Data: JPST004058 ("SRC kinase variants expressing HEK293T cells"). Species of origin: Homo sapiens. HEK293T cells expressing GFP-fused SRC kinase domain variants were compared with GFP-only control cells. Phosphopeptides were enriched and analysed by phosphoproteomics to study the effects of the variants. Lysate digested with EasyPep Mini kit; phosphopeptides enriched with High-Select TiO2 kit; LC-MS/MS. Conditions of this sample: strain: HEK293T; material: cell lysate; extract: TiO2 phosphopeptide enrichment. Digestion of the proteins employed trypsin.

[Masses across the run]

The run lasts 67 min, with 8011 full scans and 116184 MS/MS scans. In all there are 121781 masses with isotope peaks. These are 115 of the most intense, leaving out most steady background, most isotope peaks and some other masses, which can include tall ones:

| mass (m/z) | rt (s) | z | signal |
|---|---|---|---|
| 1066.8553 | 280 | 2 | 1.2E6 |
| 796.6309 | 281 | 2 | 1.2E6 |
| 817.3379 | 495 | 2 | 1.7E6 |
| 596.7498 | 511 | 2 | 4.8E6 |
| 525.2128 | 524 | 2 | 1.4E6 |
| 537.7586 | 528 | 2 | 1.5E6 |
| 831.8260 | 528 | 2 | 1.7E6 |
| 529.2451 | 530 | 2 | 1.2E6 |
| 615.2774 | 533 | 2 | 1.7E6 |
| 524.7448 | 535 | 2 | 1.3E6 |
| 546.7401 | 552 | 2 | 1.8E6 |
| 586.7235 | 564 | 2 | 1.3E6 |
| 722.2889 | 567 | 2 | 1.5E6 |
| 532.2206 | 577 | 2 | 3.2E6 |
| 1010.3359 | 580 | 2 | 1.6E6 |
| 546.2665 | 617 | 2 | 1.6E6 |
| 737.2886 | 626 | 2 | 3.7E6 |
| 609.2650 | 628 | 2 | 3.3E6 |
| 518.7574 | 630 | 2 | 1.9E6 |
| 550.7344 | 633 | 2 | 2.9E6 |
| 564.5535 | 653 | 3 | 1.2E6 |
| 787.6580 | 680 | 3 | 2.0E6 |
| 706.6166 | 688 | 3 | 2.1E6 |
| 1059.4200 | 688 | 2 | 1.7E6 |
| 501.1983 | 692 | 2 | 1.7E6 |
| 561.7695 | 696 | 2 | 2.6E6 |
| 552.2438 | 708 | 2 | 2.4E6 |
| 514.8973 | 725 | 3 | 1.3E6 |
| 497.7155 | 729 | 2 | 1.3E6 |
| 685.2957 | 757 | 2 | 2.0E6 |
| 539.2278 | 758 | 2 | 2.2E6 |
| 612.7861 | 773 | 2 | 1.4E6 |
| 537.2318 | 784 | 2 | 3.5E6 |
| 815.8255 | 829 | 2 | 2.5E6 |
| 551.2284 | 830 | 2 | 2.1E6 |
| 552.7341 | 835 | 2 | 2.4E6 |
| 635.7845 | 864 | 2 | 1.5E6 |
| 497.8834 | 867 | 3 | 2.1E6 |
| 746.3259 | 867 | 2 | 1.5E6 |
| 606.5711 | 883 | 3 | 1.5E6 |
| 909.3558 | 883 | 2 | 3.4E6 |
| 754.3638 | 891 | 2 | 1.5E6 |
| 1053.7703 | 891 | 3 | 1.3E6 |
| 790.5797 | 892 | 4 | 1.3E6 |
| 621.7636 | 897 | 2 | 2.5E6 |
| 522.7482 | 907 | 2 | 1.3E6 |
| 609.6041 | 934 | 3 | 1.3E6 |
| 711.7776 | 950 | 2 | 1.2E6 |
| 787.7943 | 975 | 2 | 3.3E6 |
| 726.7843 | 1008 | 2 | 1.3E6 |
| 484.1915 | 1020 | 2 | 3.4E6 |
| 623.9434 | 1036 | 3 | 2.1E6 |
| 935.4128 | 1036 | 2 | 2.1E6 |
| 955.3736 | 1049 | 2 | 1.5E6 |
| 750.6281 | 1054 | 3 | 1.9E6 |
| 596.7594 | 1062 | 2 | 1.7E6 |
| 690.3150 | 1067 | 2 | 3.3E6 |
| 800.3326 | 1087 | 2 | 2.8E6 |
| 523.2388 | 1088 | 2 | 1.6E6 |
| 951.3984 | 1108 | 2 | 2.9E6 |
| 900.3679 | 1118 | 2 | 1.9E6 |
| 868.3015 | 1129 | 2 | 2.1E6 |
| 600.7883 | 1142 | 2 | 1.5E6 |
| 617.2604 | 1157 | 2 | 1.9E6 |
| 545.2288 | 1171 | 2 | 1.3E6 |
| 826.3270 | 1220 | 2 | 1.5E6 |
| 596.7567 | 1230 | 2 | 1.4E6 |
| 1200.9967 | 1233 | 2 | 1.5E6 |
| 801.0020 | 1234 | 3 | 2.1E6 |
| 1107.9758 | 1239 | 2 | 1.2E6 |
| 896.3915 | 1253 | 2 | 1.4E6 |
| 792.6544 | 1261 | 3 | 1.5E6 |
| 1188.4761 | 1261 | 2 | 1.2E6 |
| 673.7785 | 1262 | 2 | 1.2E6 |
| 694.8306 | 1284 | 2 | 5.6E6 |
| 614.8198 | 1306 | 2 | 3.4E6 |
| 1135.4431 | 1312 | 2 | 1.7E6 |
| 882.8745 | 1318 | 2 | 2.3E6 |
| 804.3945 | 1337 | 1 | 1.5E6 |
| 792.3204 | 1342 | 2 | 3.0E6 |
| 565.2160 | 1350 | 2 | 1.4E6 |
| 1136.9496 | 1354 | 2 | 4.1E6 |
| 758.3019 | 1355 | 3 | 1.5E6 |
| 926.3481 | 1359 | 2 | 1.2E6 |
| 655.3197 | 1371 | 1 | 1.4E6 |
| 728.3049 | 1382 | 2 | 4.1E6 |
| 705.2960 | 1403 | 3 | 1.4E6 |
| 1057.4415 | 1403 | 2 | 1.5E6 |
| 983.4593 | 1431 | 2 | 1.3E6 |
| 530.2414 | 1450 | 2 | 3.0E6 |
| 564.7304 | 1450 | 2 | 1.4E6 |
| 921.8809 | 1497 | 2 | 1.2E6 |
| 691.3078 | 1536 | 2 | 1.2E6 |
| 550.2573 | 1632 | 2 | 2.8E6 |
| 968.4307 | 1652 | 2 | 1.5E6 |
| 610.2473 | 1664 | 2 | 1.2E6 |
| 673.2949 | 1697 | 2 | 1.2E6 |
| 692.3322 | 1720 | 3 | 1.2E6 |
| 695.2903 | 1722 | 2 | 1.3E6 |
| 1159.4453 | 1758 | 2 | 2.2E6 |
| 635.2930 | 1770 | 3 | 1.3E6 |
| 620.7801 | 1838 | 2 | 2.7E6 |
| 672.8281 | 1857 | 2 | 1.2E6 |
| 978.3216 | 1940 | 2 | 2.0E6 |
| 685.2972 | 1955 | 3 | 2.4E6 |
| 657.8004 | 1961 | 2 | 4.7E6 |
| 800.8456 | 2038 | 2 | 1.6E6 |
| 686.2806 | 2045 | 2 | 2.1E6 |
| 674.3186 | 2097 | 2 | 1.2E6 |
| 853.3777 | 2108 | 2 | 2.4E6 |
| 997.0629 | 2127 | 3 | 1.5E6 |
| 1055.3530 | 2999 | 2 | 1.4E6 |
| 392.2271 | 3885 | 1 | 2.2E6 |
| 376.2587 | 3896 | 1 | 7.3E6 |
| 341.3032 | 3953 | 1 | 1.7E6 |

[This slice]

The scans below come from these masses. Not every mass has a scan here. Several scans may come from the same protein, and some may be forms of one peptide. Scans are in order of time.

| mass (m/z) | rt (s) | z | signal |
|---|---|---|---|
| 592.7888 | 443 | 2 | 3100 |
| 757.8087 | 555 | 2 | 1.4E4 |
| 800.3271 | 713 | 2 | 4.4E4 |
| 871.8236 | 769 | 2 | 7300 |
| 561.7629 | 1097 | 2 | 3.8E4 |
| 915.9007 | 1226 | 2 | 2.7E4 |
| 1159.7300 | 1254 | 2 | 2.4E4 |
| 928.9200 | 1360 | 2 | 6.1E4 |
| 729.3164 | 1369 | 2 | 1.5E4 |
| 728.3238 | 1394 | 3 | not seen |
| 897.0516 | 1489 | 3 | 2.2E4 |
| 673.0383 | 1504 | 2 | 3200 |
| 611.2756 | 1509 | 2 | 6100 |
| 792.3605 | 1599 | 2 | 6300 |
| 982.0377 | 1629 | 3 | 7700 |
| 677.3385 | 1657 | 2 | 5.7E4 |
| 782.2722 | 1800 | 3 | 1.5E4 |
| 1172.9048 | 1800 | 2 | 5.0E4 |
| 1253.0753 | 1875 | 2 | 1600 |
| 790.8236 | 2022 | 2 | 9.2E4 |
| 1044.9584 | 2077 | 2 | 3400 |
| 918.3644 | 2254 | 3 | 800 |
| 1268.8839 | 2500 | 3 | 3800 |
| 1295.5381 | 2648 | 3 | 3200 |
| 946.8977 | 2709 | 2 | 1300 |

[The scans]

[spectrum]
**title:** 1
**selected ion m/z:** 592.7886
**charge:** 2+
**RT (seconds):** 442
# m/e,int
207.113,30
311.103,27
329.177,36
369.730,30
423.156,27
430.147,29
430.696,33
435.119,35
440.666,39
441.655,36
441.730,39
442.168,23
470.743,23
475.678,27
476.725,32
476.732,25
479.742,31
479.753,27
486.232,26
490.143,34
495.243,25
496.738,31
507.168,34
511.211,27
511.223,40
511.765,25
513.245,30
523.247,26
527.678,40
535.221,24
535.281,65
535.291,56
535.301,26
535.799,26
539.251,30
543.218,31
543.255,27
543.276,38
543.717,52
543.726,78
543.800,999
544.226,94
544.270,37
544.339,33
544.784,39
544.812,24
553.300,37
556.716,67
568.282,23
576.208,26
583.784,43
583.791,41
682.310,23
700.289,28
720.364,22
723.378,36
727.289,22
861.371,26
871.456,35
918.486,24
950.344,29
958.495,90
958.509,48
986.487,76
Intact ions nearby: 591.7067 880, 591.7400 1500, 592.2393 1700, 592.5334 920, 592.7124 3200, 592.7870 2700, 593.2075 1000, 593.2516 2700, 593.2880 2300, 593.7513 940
Potential peptides: {"KSEDRT(+79.97)QLK": 0.50, "KS(+79.97)EDRTQLK": 0.30}
The fragments leave the site open.
Source protein: HIRA-interacting protein 3 (HIRIP3, Q9BW71)
Annotated peaks (best match): 470.743 -> b8-H3PO4++; 479.753 -> y8-H3PO4++; 511.223 -> b8-NH3++; 543.800 -> p-H3PO4++; 583.784 -> p-H2O++; 871.456 -> y7-H3PO4; 958.495 -> y8-H3PO4

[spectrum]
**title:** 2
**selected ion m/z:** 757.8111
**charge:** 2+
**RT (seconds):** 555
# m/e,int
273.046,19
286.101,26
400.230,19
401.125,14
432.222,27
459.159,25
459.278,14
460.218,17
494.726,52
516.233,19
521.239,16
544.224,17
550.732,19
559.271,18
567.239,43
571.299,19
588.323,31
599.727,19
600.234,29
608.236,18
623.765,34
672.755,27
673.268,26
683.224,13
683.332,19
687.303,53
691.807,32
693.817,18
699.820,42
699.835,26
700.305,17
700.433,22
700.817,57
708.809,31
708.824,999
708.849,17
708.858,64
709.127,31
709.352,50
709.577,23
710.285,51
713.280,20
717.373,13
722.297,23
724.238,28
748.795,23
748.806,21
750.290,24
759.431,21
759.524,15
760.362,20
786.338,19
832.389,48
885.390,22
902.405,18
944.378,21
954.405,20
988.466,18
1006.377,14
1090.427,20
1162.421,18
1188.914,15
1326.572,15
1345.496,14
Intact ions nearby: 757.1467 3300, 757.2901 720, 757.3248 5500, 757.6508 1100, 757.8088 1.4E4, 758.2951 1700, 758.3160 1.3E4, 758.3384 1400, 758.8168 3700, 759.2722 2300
Potential peptides: {"AVEES(+79.97)SDEERQR": 0.70, "AVEESS(+79.97)DEERQR": 0.30}
The fragments leave the site open.
Source protein: HIRA-interacting protein 3 (HIRIP3, Q9BW71)
Annotated peaks (best match): 459.278 -> y3; 460.218 -> y7++; 494.726 -> y8-H3PO4++; 571.299 -> y4-NH3; 588.323 -> y4; 599.727 -> y9-NH3++; 608.236 -> y9++; 623.765 -> y10-H3PO4++; 672.755 -> y10++; 683.224 -> b6; 708.824 -> p-H3PO4++; 713.280 -> y11-H2O++; 717.373 -> y5; 722.297 -> y11++; 748.806 -> p-H2O++; 832.389 -> y6; 902.405 -> y7-NH3

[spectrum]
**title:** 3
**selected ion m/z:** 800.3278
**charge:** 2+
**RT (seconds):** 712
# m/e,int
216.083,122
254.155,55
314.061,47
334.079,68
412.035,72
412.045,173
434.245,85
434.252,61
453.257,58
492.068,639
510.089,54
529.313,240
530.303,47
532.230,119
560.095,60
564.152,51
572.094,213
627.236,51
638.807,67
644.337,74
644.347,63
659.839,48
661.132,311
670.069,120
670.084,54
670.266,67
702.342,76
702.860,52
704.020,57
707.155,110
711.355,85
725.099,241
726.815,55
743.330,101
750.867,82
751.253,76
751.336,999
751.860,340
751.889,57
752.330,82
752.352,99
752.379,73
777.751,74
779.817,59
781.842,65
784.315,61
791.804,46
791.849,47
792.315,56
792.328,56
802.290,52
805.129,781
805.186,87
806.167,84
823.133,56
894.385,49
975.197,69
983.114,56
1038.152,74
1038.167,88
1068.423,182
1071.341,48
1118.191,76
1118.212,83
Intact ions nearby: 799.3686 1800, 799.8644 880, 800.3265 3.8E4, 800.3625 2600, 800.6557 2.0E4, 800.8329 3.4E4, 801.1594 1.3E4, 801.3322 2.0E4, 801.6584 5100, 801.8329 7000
Potential peptides: {"RPPT(+79.97)PC(+57.02)S(+79.97)DPERK": 0.90}
Source protein: HIRA-interacting protein 3 (HIRIP3, Q9BW71)
Annotated peaks: 434.252 -> b4-H3PO4; 529.313 -> y4; 532.230 -> b4; 644.337 -> y5; 751.336 -> p-H3PO4++; 1068.423 -> y8; 1071.341 -> b8

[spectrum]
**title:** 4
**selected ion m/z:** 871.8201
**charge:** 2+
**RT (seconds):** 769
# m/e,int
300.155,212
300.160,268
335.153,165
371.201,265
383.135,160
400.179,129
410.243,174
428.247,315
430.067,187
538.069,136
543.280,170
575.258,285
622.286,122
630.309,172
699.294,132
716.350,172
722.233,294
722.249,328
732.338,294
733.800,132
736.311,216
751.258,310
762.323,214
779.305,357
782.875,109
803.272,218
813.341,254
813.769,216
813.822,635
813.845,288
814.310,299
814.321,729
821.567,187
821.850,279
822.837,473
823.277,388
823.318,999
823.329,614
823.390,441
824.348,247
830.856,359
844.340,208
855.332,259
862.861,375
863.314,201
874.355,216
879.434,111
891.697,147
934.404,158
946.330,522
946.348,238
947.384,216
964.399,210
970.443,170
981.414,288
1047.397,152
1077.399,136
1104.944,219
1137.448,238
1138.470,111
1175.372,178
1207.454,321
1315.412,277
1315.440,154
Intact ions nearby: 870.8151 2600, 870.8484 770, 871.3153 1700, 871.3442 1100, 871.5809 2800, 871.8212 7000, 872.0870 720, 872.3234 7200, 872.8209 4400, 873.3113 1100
Potential peptides: {"GEIKDSS(+79.97)PSSS(+79.97)PS(+79.97)PK": 0.30}
Source protein: Rab11 family-interacting protein 1 (RAB11FIP1, Q6WKZ4), if the peptide is right
Annotated peaks: 300.155 -> b3; 410.243 -> b4-H2O; 428.247 -> b4; 543.280 -> b5; 630.309 -> b6; 722.249 -> y12++; 779.305 -> b7-H2O; 822.837 -> p-H3PO4++; 863.314 -> p-NH3++; 946.330 -> y8; 970.443 -> b10-H3PO4; 1137.448 -> b11-H3PO4; 1315.412 -> y11; 1315.440 -> b12-NH3

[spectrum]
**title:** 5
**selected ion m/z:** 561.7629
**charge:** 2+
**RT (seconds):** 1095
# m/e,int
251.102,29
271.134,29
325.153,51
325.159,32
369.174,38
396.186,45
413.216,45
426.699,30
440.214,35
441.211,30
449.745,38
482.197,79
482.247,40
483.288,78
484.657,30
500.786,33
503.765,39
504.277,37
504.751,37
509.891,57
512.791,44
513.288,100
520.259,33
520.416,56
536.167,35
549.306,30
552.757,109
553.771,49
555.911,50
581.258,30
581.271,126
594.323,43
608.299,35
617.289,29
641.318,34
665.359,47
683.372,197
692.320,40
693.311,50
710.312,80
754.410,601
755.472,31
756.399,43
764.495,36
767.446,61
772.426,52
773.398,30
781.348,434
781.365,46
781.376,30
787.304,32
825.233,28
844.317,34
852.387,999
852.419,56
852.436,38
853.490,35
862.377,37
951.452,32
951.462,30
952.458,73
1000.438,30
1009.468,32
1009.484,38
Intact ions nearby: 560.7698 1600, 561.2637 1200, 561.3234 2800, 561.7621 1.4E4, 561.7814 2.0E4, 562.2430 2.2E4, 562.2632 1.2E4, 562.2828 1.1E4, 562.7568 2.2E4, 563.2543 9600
Potential peptides: {"NGVAAEVS(+79.97)PAK": 0.99}
Source protein: HIRA-interacting protein 3 (HIRIP3, Q9BW71)
Annotated peaks: 325.153 -> b4-NH3; 396.186 -> b5-NH3; 413.216 -> b5; 426.699 -> y8++; 482.197 -> y4; 483.288 -> y5-H3PO4; 504.751 -> y10++; 552.757 -> p-H2O++; 581.271 -> y5; 641.318 -> b7; 683.372 -> y7-H3PO4; 710.312 -> y6; 754.410 -> y8-H3PO4; 781.348 -> y7; 852.387 -> y8; 853.490 -> y9-H3PO4; 951.452 -> y9

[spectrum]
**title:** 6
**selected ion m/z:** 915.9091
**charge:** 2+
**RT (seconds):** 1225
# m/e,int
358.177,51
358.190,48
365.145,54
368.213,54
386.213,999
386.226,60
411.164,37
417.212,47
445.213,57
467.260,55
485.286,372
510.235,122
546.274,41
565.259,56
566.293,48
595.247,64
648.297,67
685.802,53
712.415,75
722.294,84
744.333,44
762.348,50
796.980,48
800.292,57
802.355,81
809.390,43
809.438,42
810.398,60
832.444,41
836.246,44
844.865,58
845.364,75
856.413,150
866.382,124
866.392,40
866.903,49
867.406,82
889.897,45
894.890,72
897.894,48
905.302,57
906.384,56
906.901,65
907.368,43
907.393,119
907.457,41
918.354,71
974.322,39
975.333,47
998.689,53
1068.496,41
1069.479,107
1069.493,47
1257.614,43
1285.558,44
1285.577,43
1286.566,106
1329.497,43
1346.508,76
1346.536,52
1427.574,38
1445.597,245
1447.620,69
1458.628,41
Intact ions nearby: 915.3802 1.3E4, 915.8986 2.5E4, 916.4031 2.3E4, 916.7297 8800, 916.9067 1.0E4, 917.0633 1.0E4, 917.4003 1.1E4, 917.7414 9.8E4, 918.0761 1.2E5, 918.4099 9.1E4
Potential peptides: {"AASQSTTDY(+79.97)NQVVPNR": 0.95}
Source protein: Rho GTPase-activating protein 21 (ARHGAP21, Q5T5U3)
Annotated peaks: 358.177 -> b4; 386.213 -> y3; 417.212 -> a5; 445.213 -> b5; 485.286 -> y4; 712.415 -> y6; 809.438 -> y7-NH3; 844.865 -> y14++; 845.364 -> y14++ M+1; 866.903 -> p-H3PO4++; 867.406 -> p-H3PO4++ M+1; 906.901 -> p-H2O++; 907.393 -> p-NH3++; 1069.479 -> y8; 1285.558 -> y10; 1329.497 -> b12-NH3; 1346.536 -> b12; 1427.574 -> b13-H2O; 1445.597 -> b13

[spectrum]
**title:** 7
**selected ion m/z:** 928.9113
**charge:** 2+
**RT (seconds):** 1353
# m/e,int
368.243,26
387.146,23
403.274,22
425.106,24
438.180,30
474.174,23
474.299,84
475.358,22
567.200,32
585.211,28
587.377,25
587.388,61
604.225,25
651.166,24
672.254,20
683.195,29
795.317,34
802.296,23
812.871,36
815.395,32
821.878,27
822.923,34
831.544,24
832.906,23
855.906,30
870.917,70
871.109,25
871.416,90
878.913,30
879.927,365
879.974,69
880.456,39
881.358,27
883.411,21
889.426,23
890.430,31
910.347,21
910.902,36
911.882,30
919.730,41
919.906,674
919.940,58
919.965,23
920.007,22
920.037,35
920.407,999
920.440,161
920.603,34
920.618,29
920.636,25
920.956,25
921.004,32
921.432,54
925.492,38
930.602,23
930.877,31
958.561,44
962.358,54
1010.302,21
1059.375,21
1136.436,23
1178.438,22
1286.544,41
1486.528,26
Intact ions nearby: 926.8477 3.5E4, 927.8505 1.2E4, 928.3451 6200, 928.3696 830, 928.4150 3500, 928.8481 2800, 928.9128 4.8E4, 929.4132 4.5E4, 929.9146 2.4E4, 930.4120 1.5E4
Potential peptides: {"ES(+79.97)EQESEEEILAQKK": 0.65, "ESEQES(+79.97)EEEILAQKK": 0.30}
The fragments leave the site open.
Source protein: HIRA-interacting protein 3 (HIRIP3, Q9BW71)
Annotated peaks (best match): 403.274 -> y3; 425.106 -> int. S(+79.97)EQ; 474.299 -> y4; 585.211 -> b5-H3PO4; 587.388 -> y5; 672.254 -> b6-H3PO4; 683.195 -> b5; 815.395 -> y14-H3PO4++; 879.927 -> p-H3PO4++; 919.906 -> p-H2O++; 920.407 -> p-NH3++; 958.561 -> y8; 1010.302 -> b8-H2O; 1059.375 -> b9-H3PO4

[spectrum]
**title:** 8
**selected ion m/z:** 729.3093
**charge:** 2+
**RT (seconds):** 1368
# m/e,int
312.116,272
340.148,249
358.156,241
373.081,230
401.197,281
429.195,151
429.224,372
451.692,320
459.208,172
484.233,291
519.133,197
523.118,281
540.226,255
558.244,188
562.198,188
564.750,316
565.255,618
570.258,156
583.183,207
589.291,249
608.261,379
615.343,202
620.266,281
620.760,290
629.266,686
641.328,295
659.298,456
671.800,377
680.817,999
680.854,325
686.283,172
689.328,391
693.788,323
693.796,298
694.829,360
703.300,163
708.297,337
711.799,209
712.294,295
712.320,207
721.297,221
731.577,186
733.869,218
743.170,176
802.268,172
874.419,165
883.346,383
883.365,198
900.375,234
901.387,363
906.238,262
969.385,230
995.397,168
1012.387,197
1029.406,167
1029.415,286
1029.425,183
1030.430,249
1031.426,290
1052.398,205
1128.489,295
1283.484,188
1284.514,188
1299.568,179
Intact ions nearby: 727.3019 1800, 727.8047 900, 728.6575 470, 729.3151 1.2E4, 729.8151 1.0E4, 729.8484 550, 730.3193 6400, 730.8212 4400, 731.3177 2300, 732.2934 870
Potential peptides: {"AEEVEYYY(+79.97)RR": 0.75, "AEEVEYY(+79.97)YRR": 0.25}
The fragments leave the site open.
Source protein: Kinesin light chain 2 (KLC2, Q9H0B6)
Annotated peaks (best match): 312.116 -> b3-H2O; 429.195 -> b4; 540.226 -> b5-H2O; 558.244 -> b5; 564.750 -> y7++; 620.266 -> y8-H2O++; 620.760 -> y8-NH3++; 629.266 -> y8++; 693.788 -> y9++; 703.300 -> b6-H2O; 721.297 -> b6; 883.346 -> y5-NH3; 900.375 -> y5; 1012.387 -> y6-NH3; 1029.415 -> y6; 1128.489 -> y7; 1283.484 -> b9

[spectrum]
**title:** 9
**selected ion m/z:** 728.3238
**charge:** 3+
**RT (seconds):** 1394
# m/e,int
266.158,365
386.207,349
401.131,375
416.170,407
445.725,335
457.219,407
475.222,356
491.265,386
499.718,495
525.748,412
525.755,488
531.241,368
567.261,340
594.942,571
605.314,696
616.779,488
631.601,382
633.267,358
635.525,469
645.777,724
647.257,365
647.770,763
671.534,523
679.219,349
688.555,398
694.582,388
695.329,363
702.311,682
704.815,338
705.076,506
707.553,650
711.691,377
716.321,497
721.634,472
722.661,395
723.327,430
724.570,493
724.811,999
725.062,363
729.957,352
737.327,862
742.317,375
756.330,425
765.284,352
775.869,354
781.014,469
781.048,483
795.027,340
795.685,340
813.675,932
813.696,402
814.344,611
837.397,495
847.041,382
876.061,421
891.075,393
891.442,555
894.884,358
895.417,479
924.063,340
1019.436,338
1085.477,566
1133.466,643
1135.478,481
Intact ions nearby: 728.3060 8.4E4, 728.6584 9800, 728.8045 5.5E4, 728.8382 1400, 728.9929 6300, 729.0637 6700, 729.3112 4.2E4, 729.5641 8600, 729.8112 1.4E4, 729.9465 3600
Potential peptides: {"HKEPGSGSGGGVY(+79.97)WVDSQQK": 0.90}
Source protein: Exosome complex component RRP40 (EXOSC3, Q9NQT5)
Annotated peaks: 266.158 -> b2; 386.207 -> y3-NH3; 445.725 -> y7++; 475.222 -> b4-NH3; 525.755 -> b12++; 616.779 -> y9++; 647.257 -> b13++; 702.311 -> y12++; 722.661 -> p-NH3+++; 837.397 -> b9; 894.884 -> y17++; 1133.466 -> y8

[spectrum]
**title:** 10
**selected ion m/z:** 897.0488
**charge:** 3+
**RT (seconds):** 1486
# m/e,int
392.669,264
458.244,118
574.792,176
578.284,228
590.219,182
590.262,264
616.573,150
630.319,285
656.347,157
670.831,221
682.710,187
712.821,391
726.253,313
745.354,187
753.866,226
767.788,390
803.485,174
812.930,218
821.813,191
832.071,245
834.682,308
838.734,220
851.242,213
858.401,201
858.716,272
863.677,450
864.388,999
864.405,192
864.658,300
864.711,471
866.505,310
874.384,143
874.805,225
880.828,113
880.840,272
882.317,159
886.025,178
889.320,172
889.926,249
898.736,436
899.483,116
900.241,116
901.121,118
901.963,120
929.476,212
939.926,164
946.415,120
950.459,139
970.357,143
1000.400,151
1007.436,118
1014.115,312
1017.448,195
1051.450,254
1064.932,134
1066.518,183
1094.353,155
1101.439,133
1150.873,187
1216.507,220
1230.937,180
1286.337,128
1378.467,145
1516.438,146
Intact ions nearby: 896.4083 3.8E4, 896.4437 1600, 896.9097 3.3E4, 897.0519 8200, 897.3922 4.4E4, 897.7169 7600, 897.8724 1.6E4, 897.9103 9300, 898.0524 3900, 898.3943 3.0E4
Potential peptides: {"TRS(+79.97)WDSSS(+79.97)PVDRPEPEAASPTTR": 0.30, "TRS(+79.97)WDSS(+79.97)SPVDRPEPEAASPTTR": 0.20, "TRS(+79.97)WDS(+79.97)SSPVDRPEPEAASPTTR": 0.10, "TRSWDS(+79.97)S(+79.97)SPVDRPEPEAASPTTR": 0.05}
The fragments leave the site open.
Source protein: Zinc finger C3HC-type protein 1 (ZC3HC1, Q86WB0), if the peptide is right
Annotated peaks (best match): 578.284 -> y11++; 656.347 -> y12++; 726.253 -> b5; 767.788 -> b12++; 864.388 -> p-H3PO4+++; 880.840 -> b14++; 882.317 -> b7-H2O; 889.926 -> y17-H3PO4++; 929.476 -> y9; 1064.932 -> b18++; 1216.507 -> y21++; 1378.467 -> b11

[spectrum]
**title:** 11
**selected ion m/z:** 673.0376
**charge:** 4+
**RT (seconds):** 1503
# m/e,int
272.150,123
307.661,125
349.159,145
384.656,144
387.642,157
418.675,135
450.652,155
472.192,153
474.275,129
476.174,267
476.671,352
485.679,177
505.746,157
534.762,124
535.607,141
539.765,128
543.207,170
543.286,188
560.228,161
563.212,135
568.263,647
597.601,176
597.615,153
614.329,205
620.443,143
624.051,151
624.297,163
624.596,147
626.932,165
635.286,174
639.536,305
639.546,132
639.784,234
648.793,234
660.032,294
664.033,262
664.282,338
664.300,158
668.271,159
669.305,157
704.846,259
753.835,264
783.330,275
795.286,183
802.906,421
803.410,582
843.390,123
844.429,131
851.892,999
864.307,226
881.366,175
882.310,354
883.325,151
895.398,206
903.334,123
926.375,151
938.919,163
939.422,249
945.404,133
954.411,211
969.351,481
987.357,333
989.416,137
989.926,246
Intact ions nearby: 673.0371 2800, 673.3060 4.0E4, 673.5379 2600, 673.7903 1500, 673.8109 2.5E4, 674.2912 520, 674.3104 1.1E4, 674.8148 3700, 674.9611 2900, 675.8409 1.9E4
Potential peptides: {"TRS(+79.97)WDSSSPVDRPEPEAAS(+79.97)PTTR": 0.40, "TRSWDS(+79.97)SSPVDRPEPEAAS(+79.97)PTTR": 0.20, "T(+79.97)RSWDSSSPVDRPEPEAAS(+79.97)PTTR": 0.15}
The fragments leave the site open.
Source protein: Zinc finger C3HC-type protein 1 (ZC3HC1, Q86WB0), if the peptide is right
Annotated peaks (best match): 272.150 -> y5-H3PO4++; 307.661 -> y6-H3PO4++; 474.275 -> y4; 476.174 -> int. WDSS; 543.286 -> y5-H3PO4; 568.263 -> y15+++; 614.329 -> y6-H3PO4; 704.846 -> y13-H3PO4++; 753.835 -> y13++; 783.330 -> y7; 795.286 -> b6-H2O; 802.906 -> y15-H3PO4++; 803.410 -> y15-H3PO4++ M+1; 843.390 -> y15-NH3++; 851.892 -> y15++; 882.310 -> b7-H2O; 895.398 -> y16++; 938.919 -> y17++; 939.422 -> y17++ M+1; 945.404 -> b16-NH3++; 969.351 -> b8-H2O; 987.357 -> b8; 989.416 -> b17++; 989.926 -> b17++ M+1

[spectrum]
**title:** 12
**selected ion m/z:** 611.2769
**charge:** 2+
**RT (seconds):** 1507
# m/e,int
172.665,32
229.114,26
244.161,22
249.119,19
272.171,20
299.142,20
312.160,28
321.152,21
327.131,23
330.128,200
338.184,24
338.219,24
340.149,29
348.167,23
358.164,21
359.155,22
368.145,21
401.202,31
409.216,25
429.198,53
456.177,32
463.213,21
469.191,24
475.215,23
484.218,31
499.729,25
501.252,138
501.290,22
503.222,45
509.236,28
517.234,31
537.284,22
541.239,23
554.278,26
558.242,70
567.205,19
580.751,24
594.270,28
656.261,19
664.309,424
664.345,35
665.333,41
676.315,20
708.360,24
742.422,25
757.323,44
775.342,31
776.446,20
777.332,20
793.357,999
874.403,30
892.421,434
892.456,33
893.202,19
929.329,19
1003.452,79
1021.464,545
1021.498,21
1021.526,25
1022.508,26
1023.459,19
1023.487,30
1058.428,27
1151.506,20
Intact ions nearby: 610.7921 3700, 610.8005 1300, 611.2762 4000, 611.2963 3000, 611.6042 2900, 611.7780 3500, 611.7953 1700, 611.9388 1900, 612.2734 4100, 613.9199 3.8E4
Potential peptides: {"AEEVEYYYR": 0.99}
Source protein: Kinesin light chain 2 (KLC2, Q9H0B6)
Annotated peaks: 330.128 -> b3; 338.184 -> y2; 340.149 -> int. EEV-H2O; 358.164 -> int. EEV; 401.202 -> a4; 429.198 -> b4; 456.177 -> int. EYY; 484.218 -> y3-NH3; 558.242 -> b5; 664.309 -> y4; 775.342 -> y5-H2O; 793.357 -> y5; 874.403 -> y6-H2O; 892.421 -> y6; 1003.452 -> y7-H2O; 1021.464 -> y7

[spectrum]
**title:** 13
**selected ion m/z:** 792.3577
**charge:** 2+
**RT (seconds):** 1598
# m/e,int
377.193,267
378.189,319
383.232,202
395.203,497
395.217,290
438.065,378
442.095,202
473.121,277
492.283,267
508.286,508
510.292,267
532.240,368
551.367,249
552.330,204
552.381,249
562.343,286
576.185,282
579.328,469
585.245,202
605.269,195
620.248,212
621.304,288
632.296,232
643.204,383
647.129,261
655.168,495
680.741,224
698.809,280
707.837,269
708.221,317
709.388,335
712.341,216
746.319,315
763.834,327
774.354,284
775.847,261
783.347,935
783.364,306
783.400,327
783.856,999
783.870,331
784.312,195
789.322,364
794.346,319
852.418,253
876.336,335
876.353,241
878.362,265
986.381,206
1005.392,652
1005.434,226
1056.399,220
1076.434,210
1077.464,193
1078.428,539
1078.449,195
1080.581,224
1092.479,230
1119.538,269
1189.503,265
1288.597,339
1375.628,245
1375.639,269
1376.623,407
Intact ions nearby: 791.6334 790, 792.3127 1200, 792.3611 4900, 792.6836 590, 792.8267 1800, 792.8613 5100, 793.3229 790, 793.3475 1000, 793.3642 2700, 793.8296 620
Potential peptides: {"HASVLAESGINY(+79.97)DK": 0.99}
Source protein: E1A-binding protein p400 (EP400, Q96L91)
Annotated peaks: 377.193 -> b4-H2O; 395.203 -> b4; 508.286 -> b5; 579.328 -> b6; 783.347 -> p-H2O++; 783.856 -> p-NH3++; 789.322 -> y6; 852.418 -> b9; 876.353 -> y7; 1005.392 -> y8; 1076.434 -> y9; 1189.503 -> y10; 1288.597 -> y11; 1375.628 -> y12; 1376.623 -> y12 M+1

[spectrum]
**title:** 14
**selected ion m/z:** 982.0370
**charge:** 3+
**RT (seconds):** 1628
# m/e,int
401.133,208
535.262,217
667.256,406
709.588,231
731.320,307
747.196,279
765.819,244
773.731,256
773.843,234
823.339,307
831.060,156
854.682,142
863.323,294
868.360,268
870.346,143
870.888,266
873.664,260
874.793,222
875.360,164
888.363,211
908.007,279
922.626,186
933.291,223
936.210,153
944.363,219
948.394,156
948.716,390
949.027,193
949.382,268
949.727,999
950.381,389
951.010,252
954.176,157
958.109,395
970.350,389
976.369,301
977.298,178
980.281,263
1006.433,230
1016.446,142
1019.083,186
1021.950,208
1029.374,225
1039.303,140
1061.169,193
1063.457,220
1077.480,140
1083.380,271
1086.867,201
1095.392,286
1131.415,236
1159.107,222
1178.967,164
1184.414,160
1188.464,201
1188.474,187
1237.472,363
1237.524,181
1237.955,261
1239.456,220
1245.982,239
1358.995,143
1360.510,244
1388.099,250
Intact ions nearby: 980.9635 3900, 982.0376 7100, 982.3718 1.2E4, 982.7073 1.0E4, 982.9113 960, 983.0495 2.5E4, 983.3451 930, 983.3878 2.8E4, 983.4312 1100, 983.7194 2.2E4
Potential peptides: {"VEENPDADS(+79.97)DFDAKS(+79.97)SADDEIEETR": 0.35, "VEENPDADS(+79.97)DFDAKSS(+79.97)ADDEIEETR": 0.35, "VEENPDADSDFDAKS(+79.97)S(+79.97)ADDEIEETR": 0.20}
The fragments leave the site open.
Source protein: Nuclear speckle splicing regulatory protein 1 (NSRP1, Q9H0G5)
Annotated peaks (best match): 667.256 -> b6-NH3; 765.819 -> y13++; 823.339 -> y14++; 870.346 -> b8; 888.363 -> y15-NH3++; 949.382 -> p-H3PO4+++; 976.369 -> p-NH3+++; 1006.433 -> y8; 1029.374 -> y17-NH3++; 1077.480 -> y9; 1086.867 -> y18-NH3++; 1095.392 -> y18++

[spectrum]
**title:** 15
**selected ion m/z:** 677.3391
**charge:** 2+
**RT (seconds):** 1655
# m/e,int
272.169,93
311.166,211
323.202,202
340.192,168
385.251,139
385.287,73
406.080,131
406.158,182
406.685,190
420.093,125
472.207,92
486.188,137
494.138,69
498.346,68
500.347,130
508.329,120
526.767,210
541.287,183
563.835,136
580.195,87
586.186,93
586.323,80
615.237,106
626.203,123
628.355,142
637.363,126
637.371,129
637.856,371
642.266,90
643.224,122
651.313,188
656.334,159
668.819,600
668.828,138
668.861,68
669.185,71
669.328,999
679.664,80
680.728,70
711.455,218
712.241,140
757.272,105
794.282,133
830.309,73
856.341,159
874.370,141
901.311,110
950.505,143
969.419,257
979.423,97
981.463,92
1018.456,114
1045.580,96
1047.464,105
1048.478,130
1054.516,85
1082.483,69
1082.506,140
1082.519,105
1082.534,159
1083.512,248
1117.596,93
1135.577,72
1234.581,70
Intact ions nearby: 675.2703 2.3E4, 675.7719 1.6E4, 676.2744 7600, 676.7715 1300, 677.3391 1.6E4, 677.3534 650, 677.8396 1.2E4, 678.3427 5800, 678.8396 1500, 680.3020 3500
Potential peptides: {"NRY(+79.97)ENVIIPR": 0.99}
Source protein: E1A-binding protein p400 (EP400, Q96L91)
Annotated peaks: 272.169 -> y2; 385.251 -> y3; 486.188 -> a3; 498.346 -> y4; 626.203 -> b4-NH3; 628.355 -> p-H3PO4++; 643.224 -> b4; 668.828 -> p-NH3++; 711.455 -> y6; 757.272 -> b5; 856.341 -> b6; 969.419 -> b7; 1054.516 -> a8; 1082.506 -> b8; 1083.512 -> y8

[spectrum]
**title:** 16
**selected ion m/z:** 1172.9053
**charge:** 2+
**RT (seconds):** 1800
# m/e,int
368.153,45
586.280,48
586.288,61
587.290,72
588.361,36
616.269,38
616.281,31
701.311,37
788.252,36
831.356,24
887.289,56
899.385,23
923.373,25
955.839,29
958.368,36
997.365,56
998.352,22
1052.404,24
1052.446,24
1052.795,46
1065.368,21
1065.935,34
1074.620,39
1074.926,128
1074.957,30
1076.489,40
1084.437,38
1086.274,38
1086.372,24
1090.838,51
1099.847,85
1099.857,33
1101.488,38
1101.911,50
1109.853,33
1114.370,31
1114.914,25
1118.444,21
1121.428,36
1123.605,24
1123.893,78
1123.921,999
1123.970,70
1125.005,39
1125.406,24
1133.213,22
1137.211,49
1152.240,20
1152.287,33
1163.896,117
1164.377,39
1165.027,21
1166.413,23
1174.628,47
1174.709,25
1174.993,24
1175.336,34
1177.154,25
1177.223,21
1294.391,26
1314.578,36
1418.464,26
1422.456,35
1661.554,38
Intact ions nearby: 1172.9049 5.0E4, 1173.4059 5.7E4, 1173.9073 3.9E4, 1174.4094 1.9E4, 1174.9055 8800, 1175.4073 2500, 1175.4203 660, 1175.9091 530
Potential peptides: {"TNREDC(+57.02)FES(+79.97)ES(+79.97)EDEFYK": 0.99}
Source protein: G-protein coupled receptor-associated sorting protein 2 (GPRASP2, Q96D09)
Annotated peaks: 586.288 -> y4; 616.269 -> b5; 701.311 -> y5; 899.385 -> y7-H3PO4; 923.373 -> b7; 997.365 -> y7; 1052.404 -> b8; 1065.368 -> y15++; 1090.838 -> b16-H2O++; 1099.847 -> b16++; 1121.428 -> b9-H3PO4; 1123.921 -> p-H3PO4++; 1163.896 -> p-H2O++; 1164.377 -> p-NH3++; 1422.456 -> y10; 1661.554 -> b13-H3PO4

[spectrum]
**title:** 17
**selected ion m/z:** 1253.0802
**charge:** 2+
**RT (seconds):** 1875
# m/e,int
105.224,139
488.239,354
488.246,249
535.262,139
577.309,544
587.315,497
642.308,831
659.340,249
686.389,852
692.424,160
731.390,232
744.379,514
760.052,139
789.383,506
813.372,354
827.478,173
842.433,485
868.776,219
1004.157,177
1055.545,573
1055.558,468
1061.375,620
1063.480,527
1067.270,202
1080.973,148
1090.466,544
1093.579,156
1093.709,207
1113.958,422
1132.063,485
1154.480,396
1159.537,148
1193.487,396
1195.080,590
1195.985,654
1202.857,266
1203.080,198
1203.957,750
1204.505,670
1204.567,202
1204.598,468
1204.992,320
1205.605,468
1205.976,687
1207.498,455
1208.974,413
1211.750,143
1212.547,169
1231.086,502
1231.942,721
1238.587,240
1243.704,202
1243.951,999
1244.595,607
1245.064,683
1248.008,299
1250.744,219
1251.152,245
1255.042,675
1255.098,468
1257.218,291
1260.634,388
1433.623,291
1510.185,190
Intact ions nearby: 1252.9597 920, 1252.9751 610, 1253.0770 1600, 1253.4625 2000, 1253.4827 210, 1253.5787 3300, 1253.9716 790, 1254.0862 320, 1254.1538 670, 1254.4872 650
Potential peptides: {"ELQAEATVSGS(+79.97)PEAPGTNVVSEPR": 0.45, "ELQAEATVS(+79.97)GSPEAPGTNVVSEPR": 0.30, "ELQAEAT(+79.97)VSGSPEAPGTNVVSEPR": 0.15}
The fragments leave the site open.
Source protein: UBX domain-containing protein 6 (UBXN6, Q9BZV1)
Annotated peaks (best match): 488.246 -> y4; 587.315 -> y5; 642.308 -> b6; 686.389 -> y6; 842.433 -> b8; 1055.545 -> y10; 1238.587 -> y12-NH3

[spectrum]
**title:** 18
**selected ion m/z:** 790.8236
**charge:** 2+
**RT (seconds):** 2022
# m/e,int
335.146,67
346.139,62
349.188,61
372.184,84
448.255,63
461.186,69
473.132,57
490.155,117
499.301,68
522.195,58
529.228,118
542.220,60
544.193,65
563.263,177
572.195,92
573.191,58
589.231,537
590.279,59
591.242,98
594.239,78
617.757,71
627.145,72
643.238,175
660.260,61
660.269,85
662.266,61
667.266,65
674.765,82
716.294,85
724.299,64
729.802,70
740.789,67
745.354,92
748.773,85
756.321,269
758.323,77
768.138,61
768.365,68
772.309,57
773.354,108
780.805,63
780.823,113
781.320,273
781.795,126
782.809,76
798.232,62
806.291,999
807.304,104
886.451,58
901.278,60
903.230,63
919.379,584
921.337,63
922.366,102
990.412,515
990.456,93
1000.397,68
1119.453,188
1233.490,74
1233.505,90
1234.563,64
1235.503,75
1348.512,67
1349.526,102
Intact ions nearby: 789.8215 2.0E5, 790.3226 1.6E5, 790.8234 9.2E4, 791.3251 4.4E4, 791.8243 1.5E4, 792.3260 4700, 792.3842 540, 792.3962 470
Potential peptides: {"ARLC(+57.02)SSSSS(+79.97)DTSSR": 0.15, "ARLC(+57.02)SS(+79.97)SSSDTSSR": 0.10, "ARLC(+57.02)S(+79.97)SSSSDTSSR": 0.10, "ARLC(+57.02)SSSS(+79.97)SDTSSR": 0.10}
The fragments leave the site open.
Source protein: Zinc finger C3HC-type protein 1 (ZC3HC1, Q86WB0), if the peptide is right
Annotated peaks (best match): 349.188 -> y3; 660.260 -> b12++

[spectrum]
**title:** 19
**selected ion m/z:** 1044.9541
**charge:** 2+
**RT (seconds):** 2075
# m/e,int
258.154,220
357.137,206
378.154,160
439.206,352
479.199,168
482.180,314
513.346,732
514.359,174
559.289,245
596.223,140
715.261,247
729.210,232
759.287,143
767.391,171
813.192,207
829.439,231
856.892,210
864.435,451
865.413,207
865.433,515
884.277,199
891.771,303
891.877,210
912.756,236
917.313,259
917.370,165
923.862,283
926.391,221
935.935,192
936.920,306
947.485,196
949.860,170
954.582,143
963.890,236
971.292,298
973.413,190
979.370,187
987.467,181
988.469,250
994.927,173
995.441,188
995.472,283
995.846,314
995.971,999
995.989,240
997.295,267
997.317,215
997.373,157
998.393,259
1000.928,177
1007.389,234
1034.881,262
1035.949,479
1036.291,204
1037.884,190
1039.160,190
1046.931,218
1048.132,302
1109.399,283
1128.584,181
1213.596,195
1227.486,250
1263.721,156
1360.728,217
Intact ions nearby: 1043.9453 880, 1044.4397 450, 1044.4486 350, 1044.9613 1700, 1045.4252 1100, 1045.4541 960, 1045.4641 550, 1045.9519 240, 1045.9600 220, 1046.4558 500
Potential peptides: {"S(+79.97)MGTGDTPGLEVPSS(+79.97)PLRK": 0.50, "SMGTGDT(+79.97)PGLEVPSS(+79.97)PLRK": 0.30}
The fragments leave the site open.
Source protein: Zinc finger C3HC-type protein 1 (ZC3HC1, Q86WB0)
Annotated peaks (best match): 513.346 -> y4; 767.391 -> y6; 864.435 -> y7; 884.277 -> b9; 979.370 -> b10-H2O; 995.971 -> p-H3PO4++; 997.373 -> b10; 1035.949 -> p-H2O++

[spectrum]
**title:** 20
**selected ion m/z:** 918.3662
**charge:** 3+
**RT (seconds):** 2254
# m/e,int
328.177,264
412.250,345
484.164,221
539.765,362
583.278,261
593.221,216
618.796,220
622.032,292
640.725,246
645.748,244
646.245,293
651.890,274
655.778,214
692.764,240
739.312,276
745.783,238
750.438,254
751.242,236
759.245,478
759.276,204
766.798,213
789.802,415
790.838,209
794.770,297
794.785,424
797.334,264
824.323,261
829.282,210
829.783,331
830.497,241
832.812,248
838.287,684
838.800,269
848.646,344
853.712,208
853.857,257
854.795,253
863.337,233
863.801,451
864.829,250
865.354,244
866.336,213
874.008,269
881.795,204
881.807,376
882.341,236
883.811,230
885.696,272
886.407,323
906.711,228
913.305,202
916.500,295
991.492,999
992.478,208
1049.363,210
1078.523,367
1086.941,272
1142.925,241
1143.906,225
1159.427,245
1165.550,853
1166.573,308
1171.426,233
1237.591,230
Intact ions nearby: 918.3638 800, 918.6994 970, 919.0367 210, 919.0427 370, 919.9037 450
Potential peptides: {"FRFNSES(+79.97)ESGS(+79.97)EASSPDYFGPPAK": 0.20, "FRFNSES(+79.97)ES(+79.97)GSEASSPDYFGPPAK": 0.15, "FRFNS(+79.97)ESES(+79.97)GSEASSPDYFGPPAK": 0.15, "FRFNSESES(+79.97)GS(+79.97)EASSPDYFGPPAK": 0.15}
The fragments leave the site open.
Source protein: HIRA-interacting protein 3 (HIRIP3, Q9BW71), if the peptide is right
Annotated peaks (best match): 412.250 -> y4; 539.765 -> y10++; 583.278 -> y11++; 618.796 -> y12++; 645.748 -> b11-H3PO4++; 646.245 -> b11-H3PO4++ M+1; 745.783 -> b13-H3PO4++; 759.245 -> b12++; 794.770 -> b13++; 829.282 -> b14-H2O++; 829.783 -> b14-NH3++; 832.812 -> b15-H3PO4++; 838.287 -> b14++; 881.807 -> b15++; 885.696 -> p-H3PO4+++; 991.492 -> y9; 1078.523 -> y10; 1142.925 -> b19++; 1165.550 -> y11; 1171.426 -> b20++

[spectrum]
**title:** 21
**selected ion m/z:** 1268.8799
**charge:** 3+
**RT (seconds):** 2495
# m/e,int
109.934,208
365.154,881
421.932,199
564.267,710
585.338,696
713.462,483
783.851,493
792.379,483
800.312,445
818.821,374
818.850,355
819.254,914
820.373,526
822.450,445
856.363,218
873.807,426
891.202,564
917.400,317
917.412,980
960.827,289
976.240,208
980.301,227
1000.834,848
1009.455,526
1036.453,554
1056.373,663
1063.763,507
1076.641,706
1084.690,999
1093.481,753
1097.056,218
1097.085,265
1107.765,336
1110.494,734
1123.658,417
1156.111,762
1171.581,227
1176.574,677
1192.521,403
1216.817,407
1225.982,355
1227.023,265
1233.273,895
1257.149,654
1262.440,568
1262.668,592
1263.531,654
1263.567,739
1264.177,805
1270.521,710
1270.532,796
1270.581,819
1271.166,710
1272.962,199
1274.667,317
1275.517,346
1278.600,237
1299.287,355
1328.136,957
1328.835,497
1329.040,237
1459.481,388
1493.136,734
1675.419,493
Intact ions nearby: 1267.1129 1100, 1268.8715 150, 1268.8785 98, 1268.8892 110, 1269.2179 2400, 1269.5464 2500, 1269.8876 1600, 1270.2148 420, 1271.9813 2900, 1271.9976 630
Potential peptides: {"DTLDDLFPNEDEQSPAPSPGGGDVSGQHGGY(+79.97)EIPAR": 0.50, "DTLDDLFPNEDEQSPAPSPGGGDVS(+79.97)GQHGGYEIPAR": 0.05}
The fragments leave the site open.
Source protein: Kinesin light chain 2 (KLC2, Q9H0B6), if the peptide is right
Annotated peaks (best match): 585.338 -> y5; 792.379 -> a7; 820.373 -> b7; 917.400 -> y18++; 917.412 -> b8; 1009.455 -> y20++; 1036.453 -> y21-NH3++; 1093.481 -> y22++; 1192.521 -> y24-NH3++; 1275.517 -> b11; 1493.136 -> y29++

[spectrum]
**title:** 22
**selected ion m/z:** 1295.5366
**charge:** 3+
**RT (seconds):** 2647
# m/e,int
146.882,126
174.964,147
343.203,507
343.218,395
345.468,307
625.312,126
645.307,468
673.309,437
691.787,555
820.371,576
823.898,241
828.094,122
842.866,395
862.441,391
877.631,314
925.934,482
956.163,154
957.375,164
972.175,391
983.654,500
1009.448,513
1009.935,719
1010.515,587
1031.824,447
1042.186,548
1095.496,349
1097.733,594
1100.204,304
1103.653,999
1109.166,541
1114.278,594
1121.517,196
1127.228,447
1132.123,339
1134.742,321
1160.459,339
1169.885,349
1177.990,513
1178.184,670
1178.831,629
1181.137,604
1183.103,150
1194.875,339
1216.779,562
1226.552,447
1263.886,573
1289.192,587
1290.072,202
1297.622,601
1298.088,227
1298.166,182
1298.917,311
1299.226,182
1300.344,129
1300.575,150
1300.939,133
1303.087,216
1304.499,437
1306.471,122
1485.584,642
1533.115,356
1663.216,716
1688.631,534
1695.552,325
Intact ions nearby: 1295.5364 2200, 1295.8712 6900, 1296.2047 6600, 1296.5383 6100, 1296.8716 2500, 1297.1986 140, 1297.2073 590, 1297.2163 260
Potential peptides: {"DTLDDLFPNEDEQS(+79.97)PAPS(+79.97)PGGGDVSGQHGGYEIPAR": 0.30, "DTLDDLFPNEDEQS(+79.97)PAPSPGGGDVS(+79.97)GQHGGYEIPAR": 0.25}
The fragments leave the site open.
Source protein: Kinesin light chain 2 (KLC2, Q9H0B6), if the peptide is right
Annotated peaks (best match): 343.203 -> y3; 645.307 -> a6; 673.309 -> b6; 820.371 -> b7; 862.441 -> y8; 1009.448 -> y20++; 1533.115 -> y29++; 1663.216 -> y31++

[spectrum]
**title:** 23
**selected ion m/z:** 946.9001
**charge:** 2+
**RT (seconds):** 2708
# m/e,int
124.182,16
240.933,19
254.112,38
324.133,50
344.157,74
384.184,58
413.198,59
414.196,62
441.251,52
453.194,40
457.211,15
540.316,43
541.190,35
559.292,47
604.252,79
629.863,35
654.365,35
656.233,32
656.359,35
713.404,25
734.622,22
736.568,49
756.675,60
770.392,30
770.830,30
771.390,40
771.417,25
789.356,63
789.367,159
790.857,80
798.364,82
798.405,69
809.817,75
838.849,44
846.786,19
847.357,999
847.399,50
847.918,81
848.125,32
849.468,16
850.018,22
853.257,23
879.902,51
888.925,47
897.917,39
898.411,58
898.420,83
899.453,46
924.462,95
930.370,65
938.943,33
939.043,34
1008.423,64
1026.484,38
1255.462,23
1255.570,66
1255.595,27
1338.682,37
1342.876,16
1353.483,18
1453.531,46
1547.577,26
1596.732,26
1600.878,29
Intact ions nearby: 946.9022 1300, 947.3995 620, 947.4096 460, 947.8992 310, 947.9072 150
Potential peptides: {"AQPSSS(+79.97)EDELDNVFFK": 0.50, "AQPSS(+79.97)SEDELDNVFFK": 0.30, "AQPS(+79.97)SSEDELDNVFFK": 0.05}
The fragments leave the site open.
Source protein: Rho GTPase-activating protein 21 (ARHGAP21, Q5T5U3)
Annotated peaks (best match): 384.184 -> b4; 441.251 -> y3; 540.316 -> y4; 654.365 -> y5; 798.364 -> y14-H3PO4++; 838.849 -> y14-NH3++; 847.357 -> y14++; 897.917 -> p-H3PO4++; 898.411 -> p-H3PO4++ M+1; 898.420 -> p-H3PO4++ M+1; 1255.595 -> y10; 1353.483 -> b12

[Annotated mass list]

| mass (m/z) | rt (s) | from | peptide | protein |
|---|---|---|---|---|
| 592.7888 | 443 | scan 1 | KSEDRT(+79.97)QLK (site uncertain) | HIRIP3 |
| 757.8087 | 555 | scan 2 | AVEES(+79.97)SDEERQR (site uncertain) | HIRIP3 |
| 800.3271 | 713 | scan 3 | RPPT(+79.97)PC(+57.02)S(+79.97)DPERK | HIRIP3 |
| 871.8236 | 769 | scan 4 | GEIKDSS(+79.97)PSSS(+79.97)PS(+79.97)PK (only a guess) | RAB11FIP1, if the peptide is right |
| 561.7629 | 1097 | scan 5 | NGVAAEVS(+79.97)PAK | HIRIP3 |
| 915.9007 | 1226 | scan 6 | AASQSTTDY(+79.97)NQVVPNR | ARHGAP21 |
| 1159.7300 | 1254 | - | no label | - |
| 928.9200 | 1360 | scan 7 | ES(+79.97)EQESEEEILAQKK (site uncertain) | HIRIP3 |
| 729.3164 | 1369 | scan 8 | AEEVEYYY(+79.97)RR (site uncertain) | KLC2 |
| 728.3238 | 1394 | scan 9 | HKEPGSGSGGGVY(+79.97)WVDSQQK | EXOSC3 |
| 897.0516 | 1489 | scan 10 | TRS(+79.97)WDSSS(+79.97)PVDRPEPEAASPTTR (only a guess) | ZC3HC1, if the peptide is right |
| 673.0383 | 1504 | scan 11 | TRS(+79.97)WDSSSPVDRPEPEAAS(+79.97)PTTR (only a guess) | ZC3HC1, if the peptide is right |
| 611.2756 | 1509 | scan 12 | AEEVEYYYR | KLC2 |
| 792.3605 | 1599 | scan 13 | HASVLAESGINY(+79.97)DK | EP400 |
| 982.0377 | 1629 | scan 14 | VEENPDADS(+79.97)DFDAKS(+79.97)SADDEIEETR (site uncertain) | NSRP1 |
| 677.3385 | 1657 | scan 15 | NRY(+79.97)ENVIIPR | EP400 |
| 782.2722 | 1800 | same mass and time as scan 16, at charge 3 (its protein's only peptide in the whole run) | TNREDC(+57.02)FES(+79.97)ES(+79.97)EDEFYK | GPRASP2 (rests on one peptide) |
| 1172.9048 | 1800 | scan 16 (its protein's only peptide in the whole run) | TNREDC(+57.02)FES(+79.97)ES(+79.97)EDEFYK | GPRASP2 (rests on one peptide) |
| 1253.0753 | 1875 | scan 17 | ELQAEATVSGS(+79.97)PEAPGTNVVSEPR (site uncertain) | UBXN6 |
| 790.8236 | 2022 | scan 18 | ARLC(+57.02)SSSSS(+79.97)DTSSR (only a guess) | ZC3HC1, if the peptide is right |
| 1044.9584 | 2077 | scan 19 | S(+79.97)MGTGDTPGLEVPSS(+79.97)PLRK (site uncertain) | ZC3HC1 |
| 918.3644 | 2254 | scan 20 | FRFNSES(+79.97)ESGS(+79.97)EASSPDYFGPPAK (only a guess) | HIRIP3, if the peptide is right |
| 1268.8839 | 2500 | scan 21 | DTLDDLFPNEDEQSPAPSPGGGDVSGQHGGY(+79.97)EIPAR (uncertain) | KLC2, if the peptide is right |
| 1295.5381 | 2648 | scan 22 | DTLDDLFPNEDEQS(+79.97)PAPS(+79.97)PGGGDVSGQHGGYEIPAR (only a guess) | KLC2, if the peptide is right |
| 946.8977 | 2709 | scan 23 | AQPSSS(+79.97)EDELDNVFFK (site uncertain) | ARHGAP21 |

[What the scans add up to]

- Scans 1, 2, 3, 5 and 7: 5 peptides of HIRA-interacting protein 3 (HIRIP3, Q9BW71). These scans cover residues 81-92, 118-128, 138-149, 222-236 and 316-324 of its 556 residues. Scan 20 may belong here too.
- Scans 6 and 23: 2 peptides of Rho GTPase-activating protein 21 (ARHGAP21, Q5T5U3). These scans cover residues 417-432 and 1428-1443 of its 1958 residues.
- Scans 8 and 12: 2 peptides of Kinesin light chain 2 (KLC2, Q9H0B6). These scans cover residues 340-349 of its 622 residues. Scans 21 and 22 may belong here too.
- Scans 13 and 15: 2 peptides of E1A-binding protein p400 (EP400, Q96L91). These scans cover residues 2423-2432 and 2494-2507 of its 3159 residues.